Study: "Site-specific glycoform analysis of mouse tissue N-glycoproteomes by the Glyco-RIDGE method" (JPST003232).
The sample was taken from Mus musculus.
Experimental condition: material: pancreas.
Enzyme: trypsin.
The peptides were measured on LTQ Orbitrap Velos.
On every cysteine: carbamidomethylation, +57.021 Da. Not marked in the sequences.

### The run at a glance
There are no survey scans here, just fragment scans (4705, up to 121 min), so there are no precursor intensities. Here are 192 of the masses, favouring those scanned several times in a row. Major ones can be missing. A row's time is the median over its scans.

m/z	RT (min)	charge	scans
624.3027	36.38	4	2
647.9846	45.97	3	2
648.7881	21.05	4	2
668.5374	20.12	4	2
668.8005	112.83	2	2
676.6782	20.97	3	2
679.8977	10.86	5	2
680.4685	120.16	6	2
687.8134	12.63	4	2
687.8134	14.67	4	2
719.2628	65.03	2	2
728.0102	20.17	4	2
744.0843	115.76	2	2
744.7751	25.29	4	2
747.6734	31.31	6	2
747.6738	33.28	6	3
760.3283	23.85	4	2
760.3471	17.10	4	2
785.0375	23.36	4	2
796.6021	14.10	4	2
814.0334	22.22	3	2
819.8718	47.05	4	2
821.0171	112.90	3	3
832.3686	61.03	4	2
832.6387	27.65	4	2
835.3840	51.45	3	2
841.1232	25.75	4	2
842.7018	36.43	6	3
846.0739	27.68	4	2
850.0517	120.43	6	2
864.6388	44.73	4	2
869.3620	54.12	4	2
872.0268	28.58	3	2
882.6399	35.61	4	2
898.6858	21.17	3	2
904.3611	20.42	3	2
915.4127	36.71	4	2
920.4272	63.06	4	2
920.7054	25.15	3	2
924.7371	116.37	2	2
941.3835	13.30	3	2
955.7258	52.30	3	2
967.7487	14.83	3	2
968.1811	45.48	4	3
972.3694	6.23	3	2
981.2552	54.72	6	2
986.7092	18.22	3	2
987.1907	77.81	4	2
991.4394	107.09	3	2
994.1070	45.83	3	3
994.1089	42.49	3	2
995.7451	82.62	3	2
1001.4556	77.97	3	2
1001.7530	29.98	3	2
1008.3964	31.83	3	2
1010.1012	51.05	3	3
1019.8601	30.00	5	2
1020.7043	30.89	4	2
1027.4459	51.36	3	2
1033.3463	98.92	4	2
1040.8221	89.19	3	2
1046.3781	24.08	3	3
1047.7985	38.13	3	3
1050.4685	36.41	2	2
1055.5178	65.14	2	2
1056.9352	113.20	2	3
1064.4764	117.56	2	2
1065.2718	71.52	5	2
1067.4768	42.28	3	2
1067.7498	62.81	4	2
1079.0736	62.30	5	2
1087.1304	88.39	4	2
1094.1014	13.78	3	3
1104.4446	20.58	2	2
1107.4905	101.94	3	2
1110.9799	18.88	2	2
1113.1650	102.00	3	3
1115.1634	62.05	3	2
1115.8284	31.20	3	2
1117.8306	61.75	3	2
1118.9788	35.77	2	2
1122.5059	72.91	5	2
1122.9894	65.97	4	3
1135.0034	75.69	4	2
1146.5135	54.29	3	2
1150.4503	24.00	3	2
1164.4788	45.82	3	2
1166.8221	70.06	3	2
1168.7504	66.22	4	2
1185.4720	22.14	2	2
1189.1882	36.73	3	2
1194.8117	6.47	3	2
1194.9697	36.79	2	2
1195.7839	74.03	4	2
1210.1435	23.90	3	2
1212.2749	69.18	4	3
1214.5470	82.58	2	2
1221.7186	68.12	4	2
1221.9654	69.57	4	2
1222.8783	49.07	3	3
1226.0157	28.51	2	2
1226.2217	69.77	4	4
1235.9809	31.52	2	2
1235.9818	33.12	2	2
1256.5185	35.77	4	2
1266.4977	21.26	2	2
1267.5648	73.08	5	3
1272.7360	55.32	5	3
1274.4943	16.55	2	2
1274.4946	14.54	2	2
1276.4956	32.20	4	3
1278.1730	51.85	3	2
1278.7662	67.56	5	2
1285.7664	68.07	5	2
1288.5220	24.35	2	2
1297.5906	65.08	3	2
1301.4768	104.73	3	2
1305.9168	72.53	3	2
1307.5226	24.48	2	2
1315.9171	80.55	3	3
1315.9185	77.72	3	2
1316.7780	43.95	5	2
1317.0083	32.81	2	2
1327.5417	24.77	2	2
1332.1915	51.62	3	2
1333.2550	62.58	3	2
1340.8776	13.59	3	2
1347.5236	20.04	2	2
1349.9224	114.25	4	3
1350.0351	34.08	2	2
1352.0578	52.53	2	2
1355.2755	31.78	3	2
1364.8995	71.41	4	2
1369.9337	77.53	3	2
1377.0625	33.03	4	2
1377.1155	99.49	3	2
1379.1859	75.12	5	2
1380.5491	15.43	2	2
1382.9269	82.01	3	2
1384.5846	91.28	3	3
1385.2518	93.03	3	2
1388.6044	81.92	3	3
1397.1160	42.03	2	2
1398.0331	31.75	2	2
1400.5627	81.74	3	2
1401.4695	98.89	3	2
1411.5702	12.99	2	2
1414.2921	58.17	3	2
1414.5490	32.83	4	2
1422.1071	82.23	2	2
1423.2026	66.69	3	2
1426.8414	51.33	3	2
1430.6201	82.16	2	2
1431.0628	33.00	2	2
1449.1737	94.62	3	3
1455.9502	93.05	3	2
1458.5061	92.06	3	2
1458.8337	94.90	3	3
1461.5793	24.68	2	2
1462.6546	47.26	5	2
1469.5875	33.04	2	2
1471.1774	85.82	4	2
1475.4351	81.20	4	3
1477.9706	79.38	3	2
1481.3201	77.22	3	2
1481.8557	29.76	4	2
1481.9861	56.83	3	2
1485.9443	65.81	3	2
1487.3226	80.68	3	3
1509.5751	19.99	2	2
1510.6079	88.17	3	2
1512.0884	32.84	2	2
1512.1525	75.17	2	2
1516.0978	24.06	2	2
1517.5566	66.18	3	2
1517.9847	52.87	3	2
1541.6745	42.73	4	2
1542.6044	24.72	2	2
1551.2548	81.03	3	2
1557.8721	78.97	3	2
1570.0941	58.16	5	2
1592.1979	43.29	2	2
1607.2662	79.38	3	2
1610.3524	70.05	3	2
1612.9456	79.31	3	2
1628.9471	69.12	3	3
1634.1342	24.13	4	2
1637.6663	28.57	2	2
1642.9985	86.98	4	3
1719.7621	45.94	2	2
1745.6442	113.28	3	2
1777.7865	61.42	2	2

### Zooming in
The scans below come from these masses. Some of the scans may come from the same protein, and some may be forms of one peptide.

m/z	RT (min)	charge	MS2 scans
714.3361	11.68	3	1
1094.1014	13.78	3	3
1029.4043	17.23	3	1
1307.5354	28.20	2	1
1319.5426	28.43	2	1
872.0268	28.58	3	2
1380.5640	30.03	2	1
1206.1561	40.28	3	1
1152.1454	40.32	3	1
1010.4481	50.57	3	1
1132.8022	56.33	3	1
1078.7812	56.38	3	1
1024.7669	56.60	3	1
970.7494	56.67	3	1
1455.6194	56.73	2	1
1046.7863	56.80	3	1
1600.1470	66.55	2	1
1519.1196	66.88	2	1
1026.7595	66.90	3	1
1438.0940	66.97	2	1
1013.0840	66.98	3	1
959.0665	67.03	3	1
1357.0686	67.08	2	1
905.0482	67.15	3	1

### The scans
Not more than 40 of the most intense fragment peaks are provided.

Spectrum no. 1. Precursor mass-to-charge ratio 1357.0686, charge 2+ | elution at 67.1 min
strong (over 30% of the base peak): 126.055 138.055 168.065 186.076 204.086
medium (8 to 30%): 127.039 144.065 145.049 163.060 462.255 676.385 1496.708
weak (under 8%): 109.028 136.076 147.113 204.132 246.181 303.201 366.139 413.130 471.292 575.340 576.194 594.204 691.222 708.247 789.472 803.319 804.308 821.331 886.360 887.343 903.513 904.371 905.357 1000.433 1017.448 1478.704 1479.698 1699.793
Peaks accounted for: 147.113 y(1); 246.181 y(2); 462.255 y(4); 575.340 y(5); 676.385 y(6); 789.472 y(7); 903.513 y(8); 594.204 b(5); 708.247 b(6); 821.331 b(7); 413.130 b(4)-H2O; 576.194 b(5)-H2O; 691.222 b(6)-NH3; 803.319 b(7)-H2O; 804.308 b(7)-NH3; 904.371 b(8)-H2O; 905.357 b(8)-NH3; 1017.448 b(9)-H2O; 138.055 HexNAc fragment oxonium; 144.065 HexNAc fragment oxonium; 168.065 HexNAc-2H2O oxonium; 186.076 HexNAc-H2O oxonium; 204.086 HexNAc oxonium; 366.139 HexHexNAc oxonium; 1496.708 Y0; 1699.793 Y1; 136.076 imm Y
Plausible peptides: {"EADDYN(HexNAc2Hex5)LTISEVK": 0.90}

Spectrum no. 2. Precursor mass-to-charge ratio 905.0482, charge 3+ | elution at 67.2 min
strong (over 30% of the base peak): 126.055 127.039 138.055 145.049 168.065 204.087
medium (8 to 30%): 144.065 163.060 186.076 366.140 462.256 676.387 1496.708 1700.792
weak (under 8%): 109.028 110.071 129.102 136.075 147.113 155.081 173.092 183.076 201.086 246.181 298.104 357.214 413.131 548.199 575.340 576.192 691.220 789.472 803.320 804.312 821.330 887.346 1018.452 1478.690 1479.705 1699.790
Peaks accounted for: 147.113 y(1); 246.181 y(2); 462.256 y(4); 575.340 y(5); 676.387 y(6); 789.472 y(7); 201.086 b(2); 821.330 b(7); 129.102 y(1)-H2O; 357.214 y(3)-H2O; 183.076 b(2)-H2O; 298.104 b(3)-H2O; 413.131 b(4)-H2O; 576.192 b(5)-H2O; 691.220 b(6)-NH3; 803.320 b(7)-H2O; 804.312 b(7)-NH3; 173.092 a(2); 138.055 HexNAc fragment oxonium; 144.065 HexNAc fragment oxonium; 168.065 HexNAc-2H2O oxonium; 186.076 HexNAc-H2O oxonium; 204.087 HexNAc oxonium; 366.140 HexHexNAc oxonium; 1496.708 Y0; 1699.790 Y1; 136.075 imm Y; 1700.792 Y1 M+1
Plausible peptides: {"EADDYN(HexNAc2Hex5)LTISEVK": 0.90}

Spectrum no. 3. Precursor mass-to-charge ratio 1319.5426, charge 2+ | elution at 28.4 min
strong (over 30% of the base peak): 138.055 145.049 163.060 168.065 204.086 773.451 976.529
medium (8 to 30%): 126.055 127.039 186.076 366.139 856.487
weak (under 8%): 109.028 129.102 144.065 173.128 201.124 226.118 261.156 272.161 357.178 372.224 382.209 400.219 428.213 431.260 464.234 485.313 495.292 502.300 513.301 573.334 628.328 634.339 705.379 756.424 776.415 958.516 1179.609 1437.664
Peaks accounted for: 261.156 y(2); 431.260 y(4); 502.300 y(5); 573.334 y(6); 201.124 b(2); 272.161 b(3); 400.219 b(5); 513.301 b(6); 129.102 y(1)-H2O; 382.209 b(5)-H2O; 495.292 b(6)-H2O; 173.128 a(2); 372.224 a(5); 138.055 HexNAc fragment oxonium; 144.065 HexNAc fragment oxonium; 168.065 HexNAc-2H2O oxonium; 186.076 HexNAc-H2O oxonium; 204.086 HexNAc oxonium; 366.139 HexHexNAc oxonium; 773.451 Y0; 976.529 Y1; 1179.609 Y2
Plausible peptides: {"SLAAGLN(HexNAc2Hex9)K": 0.90}

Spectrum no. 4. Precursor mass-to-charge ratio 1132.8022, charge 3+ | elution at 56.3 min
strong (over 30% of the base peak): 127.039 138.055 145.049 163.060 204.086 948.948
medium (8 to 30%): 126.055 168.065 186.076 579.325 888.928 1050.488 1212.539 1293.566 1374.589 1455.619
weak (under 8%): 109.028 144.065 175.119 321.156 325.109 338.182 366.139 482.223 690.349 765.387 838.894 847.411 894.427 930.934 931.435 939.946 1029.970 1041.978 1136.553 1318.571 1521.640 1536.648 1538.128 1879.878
Peaks accounted for: 175.119 y(1); 338.182 y(2); 579.325 y(4); 765.387 y(6); 894.427 y(7); 1136.553 y(9); 690.349 y(11)++; 321.156 y(2)-NH3; 138.055 HexNAc fragment oxonium; 144.065 HexNAc fragment oxonium; 168.065 HexNAc-2H2O oxonium; 186.076 HexNAc-H2O oxonium; 204.086 HexNAc oxonium; 366.139 HexHexNAc oxonium; 847.411 Y0++; 948.948 Y1++; 1050.488 Y2++; 1212.539 Y4++; 1293.566 Y5++
Plausible peptides: {"AN(HexNAc2Hex8)ESRLEEADQLYR": 0.90}

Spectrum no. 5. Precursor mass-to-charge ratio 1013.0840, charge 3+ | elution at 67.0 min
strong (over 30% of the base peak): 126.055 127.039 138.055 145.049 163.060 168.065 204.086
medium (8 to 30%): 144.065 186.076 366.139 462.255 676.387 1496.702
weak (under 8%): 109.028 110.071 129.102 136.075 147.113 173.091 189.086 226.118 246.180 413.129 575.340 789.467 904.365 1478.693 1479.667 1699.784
Peaks accounted for: 147.113 y(1); 246.180 y(2); 462.255 y(4); 575.340 y(5); 676.387 y(6); 789.467 y(7); 129.102 y(1)-H2O; 413.129 b(4)-H2O; 904.365 b(8)-H2O; 173.091 a(2); 138.055 HexNAc fragment oxonium; 144.065 HexNAc fragment oxonium; 168.065 HexNAc-2H2O oxonium; 186.076 HexNAc-H2O oxonium; 204.086 HexNAc oxonium; 366.139 HexHexNAc oxonium; 1496.702 Y0; 1699.784 Y1; 136.075 imm Y
Plausible peptides: {"EADDYN(HexNAc2Hex7)LTISEVK": 0.90}

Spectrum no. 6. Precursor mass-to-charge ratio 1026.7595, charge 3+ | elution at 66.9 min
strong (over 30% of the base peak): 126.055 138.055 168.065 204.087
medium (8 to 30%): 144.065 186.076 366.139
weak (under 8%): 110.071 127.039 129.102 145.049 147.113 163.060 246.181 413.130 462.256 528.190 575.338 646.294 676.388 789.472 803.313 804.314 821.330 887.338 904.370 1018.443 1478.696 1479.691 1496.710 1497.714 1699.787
Peaks accounted for: 147.113 y(1); 246.181 y(2); 462.256 y(4); 575.338 y(5); 676.388 y(6); 789.472 y(7); 821.330 b(7); 129.102 y(1)-H2O; 413.130 b(4)-H2O; 803.313 b(7)-H2O; 904.370 b(8)-H2O; 1018.443 b(9)-NH3; 138.055 HexNAc fragment oxonium; 144.065 HexNAc fragment oxonium; 168.065 HexNAc-2H2O oxonium; 186.076 HexNAc-H2O oxonium; 204.087 HexNAc oxonium; 366.139 HexHexNAc oxonium; 528.190 Hex2HexNAc oxonium; 1496.710 Y0; 1699.787 Y1; 1497.714 Y0 M+1
Plausible peptides: {"EADDYN(HexNAc3Hex6)LTISEVK": 0.90}

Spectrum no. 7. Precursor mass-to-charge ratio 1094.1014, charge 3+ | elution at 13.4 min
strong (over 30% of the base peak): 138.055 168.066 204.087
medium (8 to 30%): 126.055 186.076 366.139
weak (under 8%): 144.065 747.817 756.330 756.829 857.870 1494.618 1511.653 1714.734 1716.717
Peaks accounted for: none made
Plausible peptides: no confident match

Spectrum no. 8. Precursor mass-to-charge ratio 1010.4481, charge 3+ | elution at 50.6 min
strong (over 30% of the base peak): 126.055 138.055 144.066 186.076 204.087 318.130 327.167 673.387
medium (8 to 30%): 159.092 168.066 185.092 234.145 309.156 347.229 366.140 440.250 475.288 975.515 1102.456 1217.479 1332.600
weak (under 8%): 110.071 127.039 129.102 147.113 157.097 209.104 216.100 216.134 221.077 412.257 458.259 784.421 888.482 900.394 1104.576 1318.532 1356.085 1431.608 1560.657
Peaks accounted for: 147.113 y(1); 234.145 y(2); 347.229 y(3); 475.288 y(4); 673.387 y(6); 888.482 y(8); 975.515 y(9); 900.394 b(7); 1102.456 b(9); 1217.479 b(10); 1318.532 b(11); 1431.608 b(12); 1560.657 b(13); 129.102 y(1)-H2O; 216.134 y(2)-H2O; 458.259 y(4)-NH3; 784.421 y(7)-NH3; 138.055 HexNAc fragment oxonium; 144.066 HexNAc fragment oxonium; 168.066 HexNAc-2H2O oxonium; 186.076 HexNAc-H2O oxonium; 204.087 HexNAc oxonium; 366.140 HexHexNAc oxonium; 1332.600 Y0++; 216.100 internal QS; 309.156 internal QPT-H2O; 327.167 internal QPT; 440.250 internal PTQI; 159.092 imm W
Plausible peptides: {"WEGNREQSDDTLEESSQPTQISK with O-linked sugar of composition HexNAc1Hex1 (+365.132 Da) (unlocalised)": 0.90}

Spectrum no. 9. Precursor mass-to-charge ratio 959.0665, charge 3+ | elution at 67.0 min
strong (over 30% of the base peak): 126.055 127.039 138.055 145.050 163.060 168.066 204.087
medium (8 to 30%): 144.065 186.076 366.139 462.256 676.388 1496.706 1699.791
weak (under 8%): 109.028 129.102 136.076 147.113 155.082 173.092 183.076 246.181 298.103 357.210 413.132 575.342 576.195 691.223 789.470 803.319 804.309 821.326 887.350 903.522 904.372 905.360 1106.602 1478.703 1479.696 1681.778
Peaks accounted for: 147.113 y(1); 246.181 y(2); 462.256 y(4); 575.342 y(5); 676.388 y(6); 789.470 y(7); 903.522 y(8); 821.326 b(7); 129.102 y(1)-H2O; 357.210 y(3)-H2O; 183.076 b(2)-H2O; 298.103 b(3)-H2O; 413.132 b(4)-H2O; 576.195 b(5)-H2O; 691.223 b(6)-NH3; 803.319 b(7)-H2O; 804.309 b(7)-NH3; 904.372 b(8)-H2O; 905.360 b(8)-NH3; 173.092 a(2); 138.055 HexNAc fragment oxonium; 144.065 HexNAc fragment oxonium; 168.066 HexNAc-2H2O oxonium; 186.076 HexNAc-H2O oxonium; 204.087 HexNAc oxonium; 366.139 HexHexNAc oxonium; 1496.706 Y0; 1699.791 Y1; 136.076 imm Y
Plausible peptides: {"EADDYN(HexNAc2Hex6)LTISEVK": 0.90}

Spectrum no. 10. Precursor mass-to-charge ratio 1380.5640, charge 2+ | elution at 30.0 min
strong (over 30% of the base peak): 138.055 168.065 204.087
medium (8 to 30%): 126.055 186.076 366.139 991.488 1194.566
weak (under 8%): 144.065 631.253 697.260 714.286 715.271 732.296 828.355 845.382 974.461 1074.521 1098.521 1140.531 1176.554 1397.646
Peaks accounted for: 631.253 b(6); 732.296 b(7); 845.382 b(8); 714.286 b(7)-H2O; 715.271 b(7)-NH3; 828.355 b(8)-NH3; 138.055 HexNAc fragment oxonium; 144.065 HexNAc fragment oxonium; 168.065 HexNAc-2H2O oxonium; 186.076 HexNAc-H2O oxonium; 204.087 HexNAc oxonium; 366.139 HexHexNAc oxonium; 991.488 Y0; 1194.566 Y1; 1397.646 Y2
Plausible peptides: {"LGACNDTLK carrying about 1769 Da of N-glycan of unsettled composition": 0.90}

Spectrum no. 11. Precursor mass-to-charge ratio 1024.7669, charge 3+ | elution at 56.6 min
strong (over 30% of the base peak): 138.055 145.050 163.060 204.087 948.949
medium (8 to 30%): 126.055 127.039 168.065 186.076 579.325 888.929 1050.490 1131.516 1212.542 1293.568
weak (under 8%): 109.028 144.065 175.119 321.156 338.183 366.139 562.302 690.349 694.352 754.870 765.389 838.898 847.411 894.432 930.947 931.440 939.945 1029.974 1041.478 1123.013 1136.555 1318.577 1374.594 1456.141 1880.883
Peaks accounted for: 175.119 y(1); 338.183 y(2); 579.325 y(4); 694.352 y(5); 765.389 y(6); 894.432 y(7); 1136.555 y(9); 690.349 y(11)++; 754.870 y(12)++; 321.156 y(2)-NH3; 562.302 y(4)-NH3; 138.055 HexNAc fragment oxonium; 144.065 HexNAc fragment oxonium; 168.065 HexNAc-2H2O oxonium; 186.076 HexNAc-H2O oxonium; 204.087 HexNAc oxonium; 366.139 HexHexNAc oxonium; 847.411 Y0++; 948.949 Y1++; 1050.490 Y2++; 1131.516 Y3++; 1212.542 Y4++; 1293.568 Y5++
Plausible peptides: {"AN(HexNAc2Hex6)ESRLEEADQLYR": 0.90}

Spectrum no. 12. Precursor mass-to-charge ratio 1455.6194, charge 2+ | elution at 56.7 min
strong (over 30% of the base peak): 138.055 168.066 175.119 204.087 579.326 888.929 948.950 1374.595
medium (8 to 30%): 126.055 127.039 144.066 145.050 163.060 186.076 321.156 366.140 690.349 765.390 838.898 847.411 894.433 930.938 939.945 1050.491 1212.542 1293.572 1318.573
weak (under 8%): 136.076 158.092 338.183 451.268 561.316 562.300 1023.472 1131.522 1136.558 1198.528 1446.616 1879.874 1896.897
Peaks accounted for: 175.119 y(1); 338.183 y(2); 451.268 y(3); 579.326 y(4); 765.390 y(6); 894.433 y(7); 1023.472 y(8); 1136.558 y(9); 690.349 y(11)++; 321.156 y(2)-NH3; 561.316 y(4)-H2O; 562.300 y(4)-NH3; 158.092 a(2); 138.055 HexNAc fragment oxonium; 144.066 HexNAc fragment oxonium; 168.066 HexNAc-2H2O oxonium; 186.076 HexNAc-H2O oxonium; 204.087 HexNAc oxonium; 366.140 HexHexNAc oxonium; 847.411 Y0++; 948.950 Y1++; 1050.491 Y2++; 1131.522 Y3++; 1212.542 Y4++; 1293.572 Y5++; 1896.897 Y1; 136.076 imm Y
Plausible peptides: {"AN(HexNAc2Hex5)ESRLEEADQLYR": 0.90}

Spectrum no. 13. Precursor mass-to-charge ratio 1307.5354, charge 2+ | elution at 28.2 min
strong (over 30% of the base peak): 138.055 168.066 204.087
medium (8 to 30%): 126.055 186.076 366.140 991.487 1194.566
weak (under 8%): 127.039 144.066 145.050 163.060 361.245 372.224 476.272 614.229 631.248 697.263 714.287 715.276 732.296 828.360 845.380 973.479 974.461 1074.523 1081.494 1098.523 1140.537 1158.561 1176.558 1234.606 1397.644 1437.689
Peaks accounted for: 361.245 y(3); 476.272 y(4); 631.248 b(6); 732.296 b(7); 845.380 b(8); 614.229 b(6)-NH3; 714.287 b(7)-H2O; 715.276 b(7)-NH3; 828.360 b(8)-NH3; 138.055 HexNAc fragment oxonium; 144.066 HexNAc fragment oxonium; 168.066 HexNAc-2H2O oxonium; 186.076 HexNAc-H2O oxonium; 204.087 HexNAc oxonium; 366.140 HexHexNAc oxonium; 991.487 Y0; 1194.566 Y1; 1397.644 Y2
Plausible peptides: {"LGACN(HexNAc4Hex5)DTLK": 0.90}

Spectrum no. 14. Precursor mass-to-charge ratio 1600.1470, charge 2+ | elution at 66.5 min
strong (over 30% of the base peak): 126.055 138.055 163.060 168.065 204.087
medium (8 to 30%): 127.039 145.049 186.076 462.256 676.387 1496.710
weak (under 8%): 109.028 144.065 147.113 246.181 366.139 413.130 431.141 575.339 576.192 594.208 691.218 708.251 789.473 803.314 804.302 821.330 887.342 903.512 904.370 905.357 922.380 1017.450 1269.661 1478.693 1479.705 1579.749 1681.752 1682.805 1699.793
Peaks accounted for: 147.113 y(1); 246.181 y(2); 462.256 y(4); 575.339 y(5); 676.387 y(6); 789.473 y(7); 903.512 y(8); 431.141 b(4); 594.208 b(5); 708.251 b(6); 821.330 b(7); 922.380 b(8); 413.130 b(4)-H2O; 576.192 b(5)-H2O; 691.218 b(6)-NH3; 803.314 b(7)-H2O; 804.302 b(7)-NH3; 904.370 b(8)-H2O; 905.357 b(8)-NH3; 1017.450 b(9)-H2O; 138.055 HexNAc fragment oxonium; 144.065 HexNAc fragment oxonium; 168.065 HexNAc-2H2O oxonium; 186.076 HexNAc-H2O oxonium; 204.087 HexNAc oxonium; 366.139 HexHexNAc oxonium; 1496.710 Y0; 1699.793 Y1
Plausible peptides: {"EADDYN(HexNAc2Hex8)LTISEVK": 0.90}

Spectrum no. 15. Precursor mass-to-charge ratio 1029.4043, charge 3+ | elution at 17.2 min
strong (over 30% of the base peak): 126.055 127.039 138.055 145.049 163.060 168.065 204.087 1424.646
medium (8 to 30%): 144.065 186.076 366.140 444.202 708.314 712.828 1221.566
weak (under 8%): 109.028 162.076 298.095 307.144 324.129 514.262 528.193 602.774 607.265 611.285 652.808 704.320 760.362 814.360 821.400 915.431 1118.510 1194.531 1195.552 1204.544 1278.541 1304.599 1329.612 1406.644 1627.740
Peaks accounted for: 307.144 y(2); 444.202 y(3); 607.265 y(4); 708.314 y(5); 821.400 y(6); 514.262 b(5); 915.431 b(8); 760.362 b(7)-H2O; 138.055 HexNAc fragment oxonium; 144.065 HexNAc fragment oxonium; 168.065 HexNAc-2H2O oxonium; 186.076 HexNAc-H2O oxonium; 204.087 HexNAc oxonium; 366.140 HexHexNAc oxonium; 528.193 Hex2HexNAc oxonium; 611.285 Y0++; 712.828 Y1++; 814.360 Y2++; 1221.566 Y0; 1424.646 Y1; 1627.740 Y2; 298.095 internal HC
Plausible peptides: {"ASQN(HexNAc2Hex9)ITYHCK": 0.90}

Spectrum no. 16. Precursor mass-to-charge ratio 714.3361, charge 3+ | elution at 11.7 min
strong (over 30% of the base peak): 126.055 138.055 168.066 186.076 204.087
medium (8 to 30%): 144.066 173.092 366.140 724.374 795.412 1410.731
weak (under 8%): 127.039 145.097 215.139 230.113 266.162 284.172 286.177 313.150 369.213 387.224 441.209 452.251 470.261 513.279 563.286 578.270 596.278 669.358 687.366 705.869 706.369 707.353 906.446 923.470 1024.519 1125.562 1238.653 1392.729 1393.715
Peaks accounted for: 284.172 y(2); 513.279 y(4); 724.374 y(6); 795.412 y(7); 923.470 y(8); 1024.519 y(9); 1125.562 y(10); 563.286 y(10)++; 1238.653 y(11); 173.092 b(2); 286.177 b(3); 387.224 b(4); 687.366 b(7); 266.162 y(2)-H2O; 706.369 y(6)-H2O; 707.353 y(6)-NH3; 906.446 y(8)-NH3; 369.213 b(4)-H2O; 470.261 b(5)-H2O; 669.358 b(7)-H2O; 145.097 a(2); 138.055 HexNAc fragment oxonium; 144.066 HexNAc fragment oxonium; 168.066 HexNAc-2H2O oxonium; 186.076 HexNAc-H2O oxonium; 204.087 HexNAc oxonium; 366.140 HexHexNAc oxonium; 705.869 Y0++; 1410.731 Y0; 215.139 internal IT; 230.113 internal TQ; 313.150 internal PNT; 441.209 internal PNTQ; 578.270 internal PNTQH
Plausible peptides: {"TAITTQAPNTQHK with O-linked sugar of composition HexNAc2Hex2 (+730.264 Da); the site is not settled": 0.90}

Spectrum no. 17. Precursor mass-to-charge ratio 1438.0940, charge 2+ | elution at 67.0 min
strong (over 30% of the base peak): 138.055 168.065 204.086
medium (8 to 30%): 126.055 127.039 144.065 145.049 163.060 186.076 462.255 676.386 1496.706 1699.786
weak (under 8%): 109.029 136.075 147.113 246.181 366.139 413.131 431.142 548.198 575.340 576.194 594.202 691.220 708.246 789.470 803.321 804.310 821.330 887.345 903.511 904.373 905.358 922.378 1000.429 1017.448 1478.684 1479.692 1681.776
Peaks accounted for: 147.113 y(1); 246.181 y(2); 462.255 y(4); 575.340 y(5); 676.386 y(6); 789.470 y(7); 903.511 y(8); 431.142 b(4); 594.202 b(5); 708.246 b(6); 821.330 b(7); 922.378 b(8); 413.131 b(4)-H2O; 576.194 b(5)-H2O; 691.220 b(6)-NH3; 803.321 b(7)-H2O; 804.310 b(7)-NH3; 904.373 b(8)-H2O; 905.358 b(8)-NH3; 1017.448 b(9)-H2O; 138.055 HexNAc fragment oxonium; 144.065 HexNAc fragment oxonium; 168.065 HexNAc-2H2O oxonium; 186.076 HexNAc-H2O oxonium; 204.086 HexNAc oxonium; 366.139 HexHexNAc oxonium; 1496.706 Y0; 1699.786 Y1; 136.075 imm Y
Plausible peptides: {"EADDYN(HexNAc2Hex6)LTISEVK": 0.90}

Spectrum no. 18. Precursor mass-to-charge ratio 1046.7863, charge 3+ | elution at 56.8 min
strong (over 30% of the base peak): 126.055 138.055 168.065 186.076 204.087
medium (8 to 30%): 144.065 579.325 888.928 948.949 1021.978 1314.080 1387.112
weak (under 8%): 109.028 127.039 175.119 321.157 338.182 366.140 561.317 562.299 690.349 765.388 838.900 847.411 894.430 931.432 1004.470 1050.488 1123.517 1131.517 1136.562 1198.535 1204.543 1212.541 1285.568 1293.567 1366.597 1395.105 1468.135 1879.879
Peaks accounted for: 175.119 y(1); 338.182 y(2); 579.325 y(4); 765.388 y(6); 894.430 y(7); 1136.562 y(9); 690.349 y(11)++; 321.157 y(2)-NH3; 561.317 y(4)-H2O; 562.299 y(4)-NH3; 138.055 HexNAc fragment oxonium; 144.065 HexNAc fragment oxonium; 168.065 HexNAc-2H2O oxonium; 186.076 HexNAc-H2O oxonium; 204.087 HexNAc oxonium; 366.140 HexHexNAc oxonium; 847.411 Y0++; 948.949 Y1++; 1021.978 Y1+Fuc++; 1050.488 Y2++; 1123.517 Y2+Fuc++; 1131.517 Y3++; 1212.541 Y4++; 1293.567 Y5++
Plausible peptides: {"AN(HexNAc4Hex3Fuc1)ESRLEEADQLYR": 0.90}

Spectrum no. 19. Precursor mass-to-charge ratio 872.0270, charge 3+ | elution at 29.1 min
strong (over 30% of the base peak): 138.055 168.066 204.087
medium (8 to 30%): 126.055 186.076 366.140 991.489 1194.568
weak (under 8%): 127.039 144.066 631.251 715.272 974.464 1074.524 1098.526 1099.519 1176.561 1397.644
Peaks accounted for: none made
Plausible peptides: none found

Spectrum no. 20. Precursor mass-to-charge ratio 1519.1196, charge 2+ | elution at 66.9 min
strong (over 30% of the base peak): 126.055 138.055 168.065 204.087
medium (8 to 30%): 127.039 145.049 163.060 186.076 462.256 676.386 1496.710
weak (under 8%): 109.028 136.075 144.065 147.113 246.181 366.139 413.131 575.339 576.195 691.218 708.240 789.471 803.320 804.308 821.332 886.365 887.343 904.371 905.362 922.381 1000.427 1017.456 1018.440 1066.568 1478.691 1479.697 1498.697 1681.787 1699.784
Peaks accounted for: 147.113 y(1); 246.181 y(2); 462.256 y(4); 575.339 y(5); 676.386 y(6); 789.471 y(7); 1066.568 y(9); 708.240 b(6); 821.332 b(7); 922.381 b(8); 413.131 b(4)-H2O; 576.195 b(5)-H2O; 691.218 b(6)-NH3; 803.320 b(7)-H2O; 804.308 b(7)-NH3; 904.371 b(8)-H2O; 1017.456 b(9)-H2O; 1018.440 b(9)-NH3; 138.055 HexNAc fragment oxonium; 144.065 HexNAc fragment oxonium; 168.065 HexNAc-2H2O oxonium; 186.076 HexNAc-H2O oxonium; 204.087 HexNAc oxonium; 366.139 HexHexNAc oxonium; 1496.710 Y0; 1699.784 Y1; 136.075 imm Y
Plausible peptides: {"EADDYN(HexNAc2Hex7)LTISEVK": 0.90}

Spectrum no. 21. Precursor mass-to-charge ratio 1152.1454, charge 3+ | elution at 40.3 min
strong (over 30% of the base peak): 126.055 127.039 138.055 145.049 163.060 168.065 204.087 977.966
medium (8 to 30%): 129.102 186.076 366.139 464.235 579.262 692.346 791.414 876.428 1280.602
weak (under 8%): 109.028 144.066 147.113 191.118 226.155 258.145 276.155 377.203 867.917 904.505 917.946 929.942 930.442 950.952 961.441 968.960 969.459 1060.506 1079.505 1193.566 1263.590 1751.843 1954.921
Peaks accounted for: 147.113 y(1); 276.155 y(2); 377.203 y(3); 464.235 y(4); 579.262 y(5); 692.346 y(6); 791.414 y(7); 904.505 y(8); 1193.566 y(10); 1280.602 y(11); 961.441 b(8); 1060.506 b(9); 129.102 y(1)-H2O; 258.145 y(2)-H2O; 138.055 HexNAc fragment oxonium; 144.066 HexNAc fragment oxonium; 168.065 HexNAc-2H2O oxonium; 186.076 HexNAc-H2O oxonium; 204.087 HexNAc oxonium; 366.139 HexHexNAc oxonium; 876.428 Y0++; 977.966 Y1++; 1079.505 Y2++; 1751.843 Y0; 1954.921 Y1
Plausible peptides: {"KTN(HexNAc2Hex8)QSCELVIDSTEK": 0.90}

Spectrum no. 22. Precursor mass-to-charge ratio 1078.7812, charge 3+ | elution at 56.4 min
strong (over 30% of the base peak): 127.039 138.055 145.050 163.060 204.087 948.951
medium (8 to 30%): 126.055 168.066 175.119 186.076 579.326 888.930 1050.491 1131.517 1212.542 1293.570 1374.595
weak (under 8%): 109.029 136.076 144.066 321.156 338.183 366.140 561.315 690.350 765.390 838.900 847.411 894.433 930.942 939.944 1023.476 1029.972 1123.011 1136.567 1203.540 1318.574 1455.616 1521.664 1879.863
Peaks accounted for: 175.119 y(1); 338.183 y(2); 579.326 y(4); 765.390 y(6); 894.433 y(7); 1023.476 y(8); 1136.567 y(9); 690.350 y(11)++; 321.156 y(2)-NH3; 561.315 y(4)-H2O; 138.055 HexNAc fragment oxonium; 144.066 HexNAc fragment oxonium; 168.066 HexNAc-2H2O oxonium; 186.076 HexNAc-H2O oxonium; 204.087 HexNAc oxonium; 366.140 HexHexNAc oxonium; 847.411 Y0++; 948.951 Y1++; 1050.491 Y2++; 1131.517 Y3++; 1212.542 Y4++; 1293.570 Y5++; 136.076 imm Y
Plausible peptides: {"AN(HexNAc2Hex7)ESRLEEADQLYR": 0.90}

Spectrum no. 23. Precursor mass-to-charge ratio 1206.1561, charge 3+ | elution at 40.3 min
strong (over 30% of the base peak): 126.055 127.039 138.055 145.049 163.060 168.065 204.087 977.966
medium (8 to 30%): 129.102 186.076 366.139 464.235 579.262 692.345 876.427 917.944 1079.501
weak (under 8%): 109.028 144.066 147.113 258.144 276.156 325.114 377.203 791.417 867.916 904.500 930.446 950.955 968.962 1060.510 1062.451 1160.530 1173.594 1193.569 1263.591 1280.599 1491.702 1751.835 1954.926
Peaks accounted for: 147.113 y(1); 276.156 y(2); 377.203 y(3); 464.235 y(4); 579.262 y(5); 692.345 y(6); 791.417 y(7); 904.500 y(8); 1193.569 y(10); 1280.599 y(11); 1060.510 b(9); 1173.594 b(10); 129.102 y(1)-H2O; 258.144 y(2)-H2O; 138.055 HexNAc fragment oxonium; 144.066 HexNAc fragment oxonium; 168.065 HexNAc-2H2O oxonium; 186.076 HexNAc-H2O oxonium; 204.087 HexNAc oxonium; 366.139 HexHexNAc oxonium; 876.427 Y0++; 977.966 Y1++; 1079.501 Y2++; 1160.530 Y3++; 1751.835 Y0; 1954.926 Y1
Plausible peptides: {"KTNQSCELVIDSTEK plus an N-glycan near 1865 Da; its composition is open": 0.90}

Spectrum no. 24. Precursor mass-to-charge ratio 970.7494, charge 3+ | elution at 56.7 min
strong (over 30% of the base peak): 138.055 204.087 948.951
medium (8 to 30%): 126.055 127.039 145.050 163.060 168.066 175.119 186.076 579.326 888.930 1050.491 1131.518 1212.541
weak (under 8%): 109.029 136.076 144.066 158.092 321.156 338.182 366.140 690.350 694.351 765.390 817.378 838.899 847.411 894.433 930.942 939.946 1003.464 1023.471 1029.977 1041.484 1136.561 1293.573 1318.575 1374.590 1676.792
Peaks accounted for: 175.119 y(1); 338.182 y(2); 579.326 y(4); 694.351 y(5); 765.390 y(6); 894.433 y(7); 1023.471 y(8); 1136.561 y(9); 690.350 y(11)++; 321.156 y(2)-NH3; 158.092 a(2); 138.055 HexNAc fragment oxonium; 144.066 HexNAc fragment oxonium; 168.066 HexNAc-2H2O oxonium; 186.076 HexNAc-H2O oxonium; 204.087 HexNAc oxonium; 366.140 HexHexNAc oxonium; 847.411 Y0++; 948.951 Y1++; 1050.491 Y2++; 1131.518 Y3++; 1212.541 Y4++; 1293.573 Y5++; 136.076 imm Y
Plausible peptides: {"AN(HexNAc2Hex5)ESRLEEADQLYR": 0.90}

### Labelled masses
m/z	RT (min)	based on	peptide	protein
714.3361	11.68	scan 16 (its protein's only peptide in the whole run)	TAITTQAPNTQHK with O-linked sugar of composition HexNAc2Hex2 (+730.264 Da) (unlocalised)	Defa29 (rests on one peptide)
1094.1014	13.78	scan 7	no label	-
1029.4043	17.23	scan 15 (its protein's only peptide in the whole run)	ASQN(HexNAc2Hex9)ITYHCK	Col3a1 (or a close relative) (rests on one peptide)
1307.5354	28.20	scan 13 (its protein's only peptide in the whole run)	LGACN(HexNAc4Hex5)DTLK	Serpinc1 (rests on one peptide)
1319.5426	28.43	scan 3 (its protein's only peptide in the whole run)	SLAAGLN(HexNAc2Hex9)K	Lct (rests on one peptide)
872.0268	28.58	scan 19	no label	-
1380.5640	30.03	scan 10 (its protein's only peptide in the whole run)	LGACNDTLK plus an N-glycan near 1769 Da; its composition is open	Serpinc1 (rests on one peptide)
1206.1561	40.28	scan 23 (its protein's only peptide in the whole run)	KTNQSCELVIDSTEK, glycosylated (about 1865 Da of glycan, composition uncertain)	Pigr (rests on one peptide)
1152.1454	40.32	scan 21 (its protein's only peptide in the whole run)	KTN(HexNAc2Hex8)QSCELVIDSTEK	Pigr (rests on one peptide)
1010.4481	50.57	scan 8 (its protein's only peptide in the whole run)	WEGNREQSDDTLEESSQPTQISK + O-linked sugar of composition HexNAc1Hex1 (+365.132 Da) (site open)	Sparcl1 (rests on one peptide)
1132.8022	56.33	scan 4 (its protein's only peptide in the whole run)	AN(HexNAc2Hex8)ESRLEEADQLYR	Tmtc3 (rests on one peptide)
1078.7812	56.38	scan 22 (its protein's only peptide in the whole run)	AN(HexNAc2Hex7)ESRLEEADQLYR	Tmtc3 (rests on one peptide)
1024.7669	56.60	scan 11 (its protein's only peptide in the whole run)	AN(HexNAc2Hex6)ESRLEEADQLYR	Tmtc3 (rests on one peptide)
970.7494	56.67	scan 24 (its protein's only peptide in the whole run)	AN(HexNAc2Hex5)ESRLEEADQLYR	Tmtc3 (rests on one peptide)
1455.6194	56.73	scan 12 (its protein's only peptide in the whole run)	AN(HexNAc2Hex5)ESRLEEADQLYR	Tmtc3 (rests on one peptide)
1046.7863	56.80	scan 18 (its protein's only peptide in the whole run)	AN(HexNAc4Hex3Fuc1)ESRLEEADQLYR	Tmtc3 (rests on one peptide)
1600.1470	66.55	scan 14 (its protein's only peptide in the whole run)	EADDYN(HexNAc2Hex8)LTISEVK	Muc1 (rests on one peptide)
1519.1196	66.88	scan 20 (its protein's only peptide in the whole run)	EADDYN(HexNAc2Hex7)LTISEVK	Muc1 (rests on one peptide)
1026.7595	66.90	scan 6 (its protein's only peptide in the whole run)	EADDYN(HexNAc3Hex6)LTISEVK	Muc1 (rests on one peptide)
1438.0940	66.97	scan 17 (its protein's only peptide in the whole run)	EADDYN(HexNAc2Hex6)LTISEVK	Muc1 (rests on one peptide)
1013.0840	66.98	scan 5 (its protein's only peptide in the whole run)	EADDYN(HexNAc2Hex7)LTISEVK	Muc1 (rests on one peptide)
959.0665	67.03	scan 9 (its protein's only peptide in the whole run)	EADDYN(HexNAc2Hex6)LTISEVK	Muc1 (rests on one peptide)
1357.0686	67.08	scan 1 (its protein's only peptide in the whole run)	EADDYN(HexNAc2Hex5)LTISEVK	Muc1 (rests on one peptide)
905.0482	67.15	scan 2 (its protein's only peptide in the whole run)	EADDYN(HexNAc2Hex5)LTISEVK	Muc1 (rests on one peptide)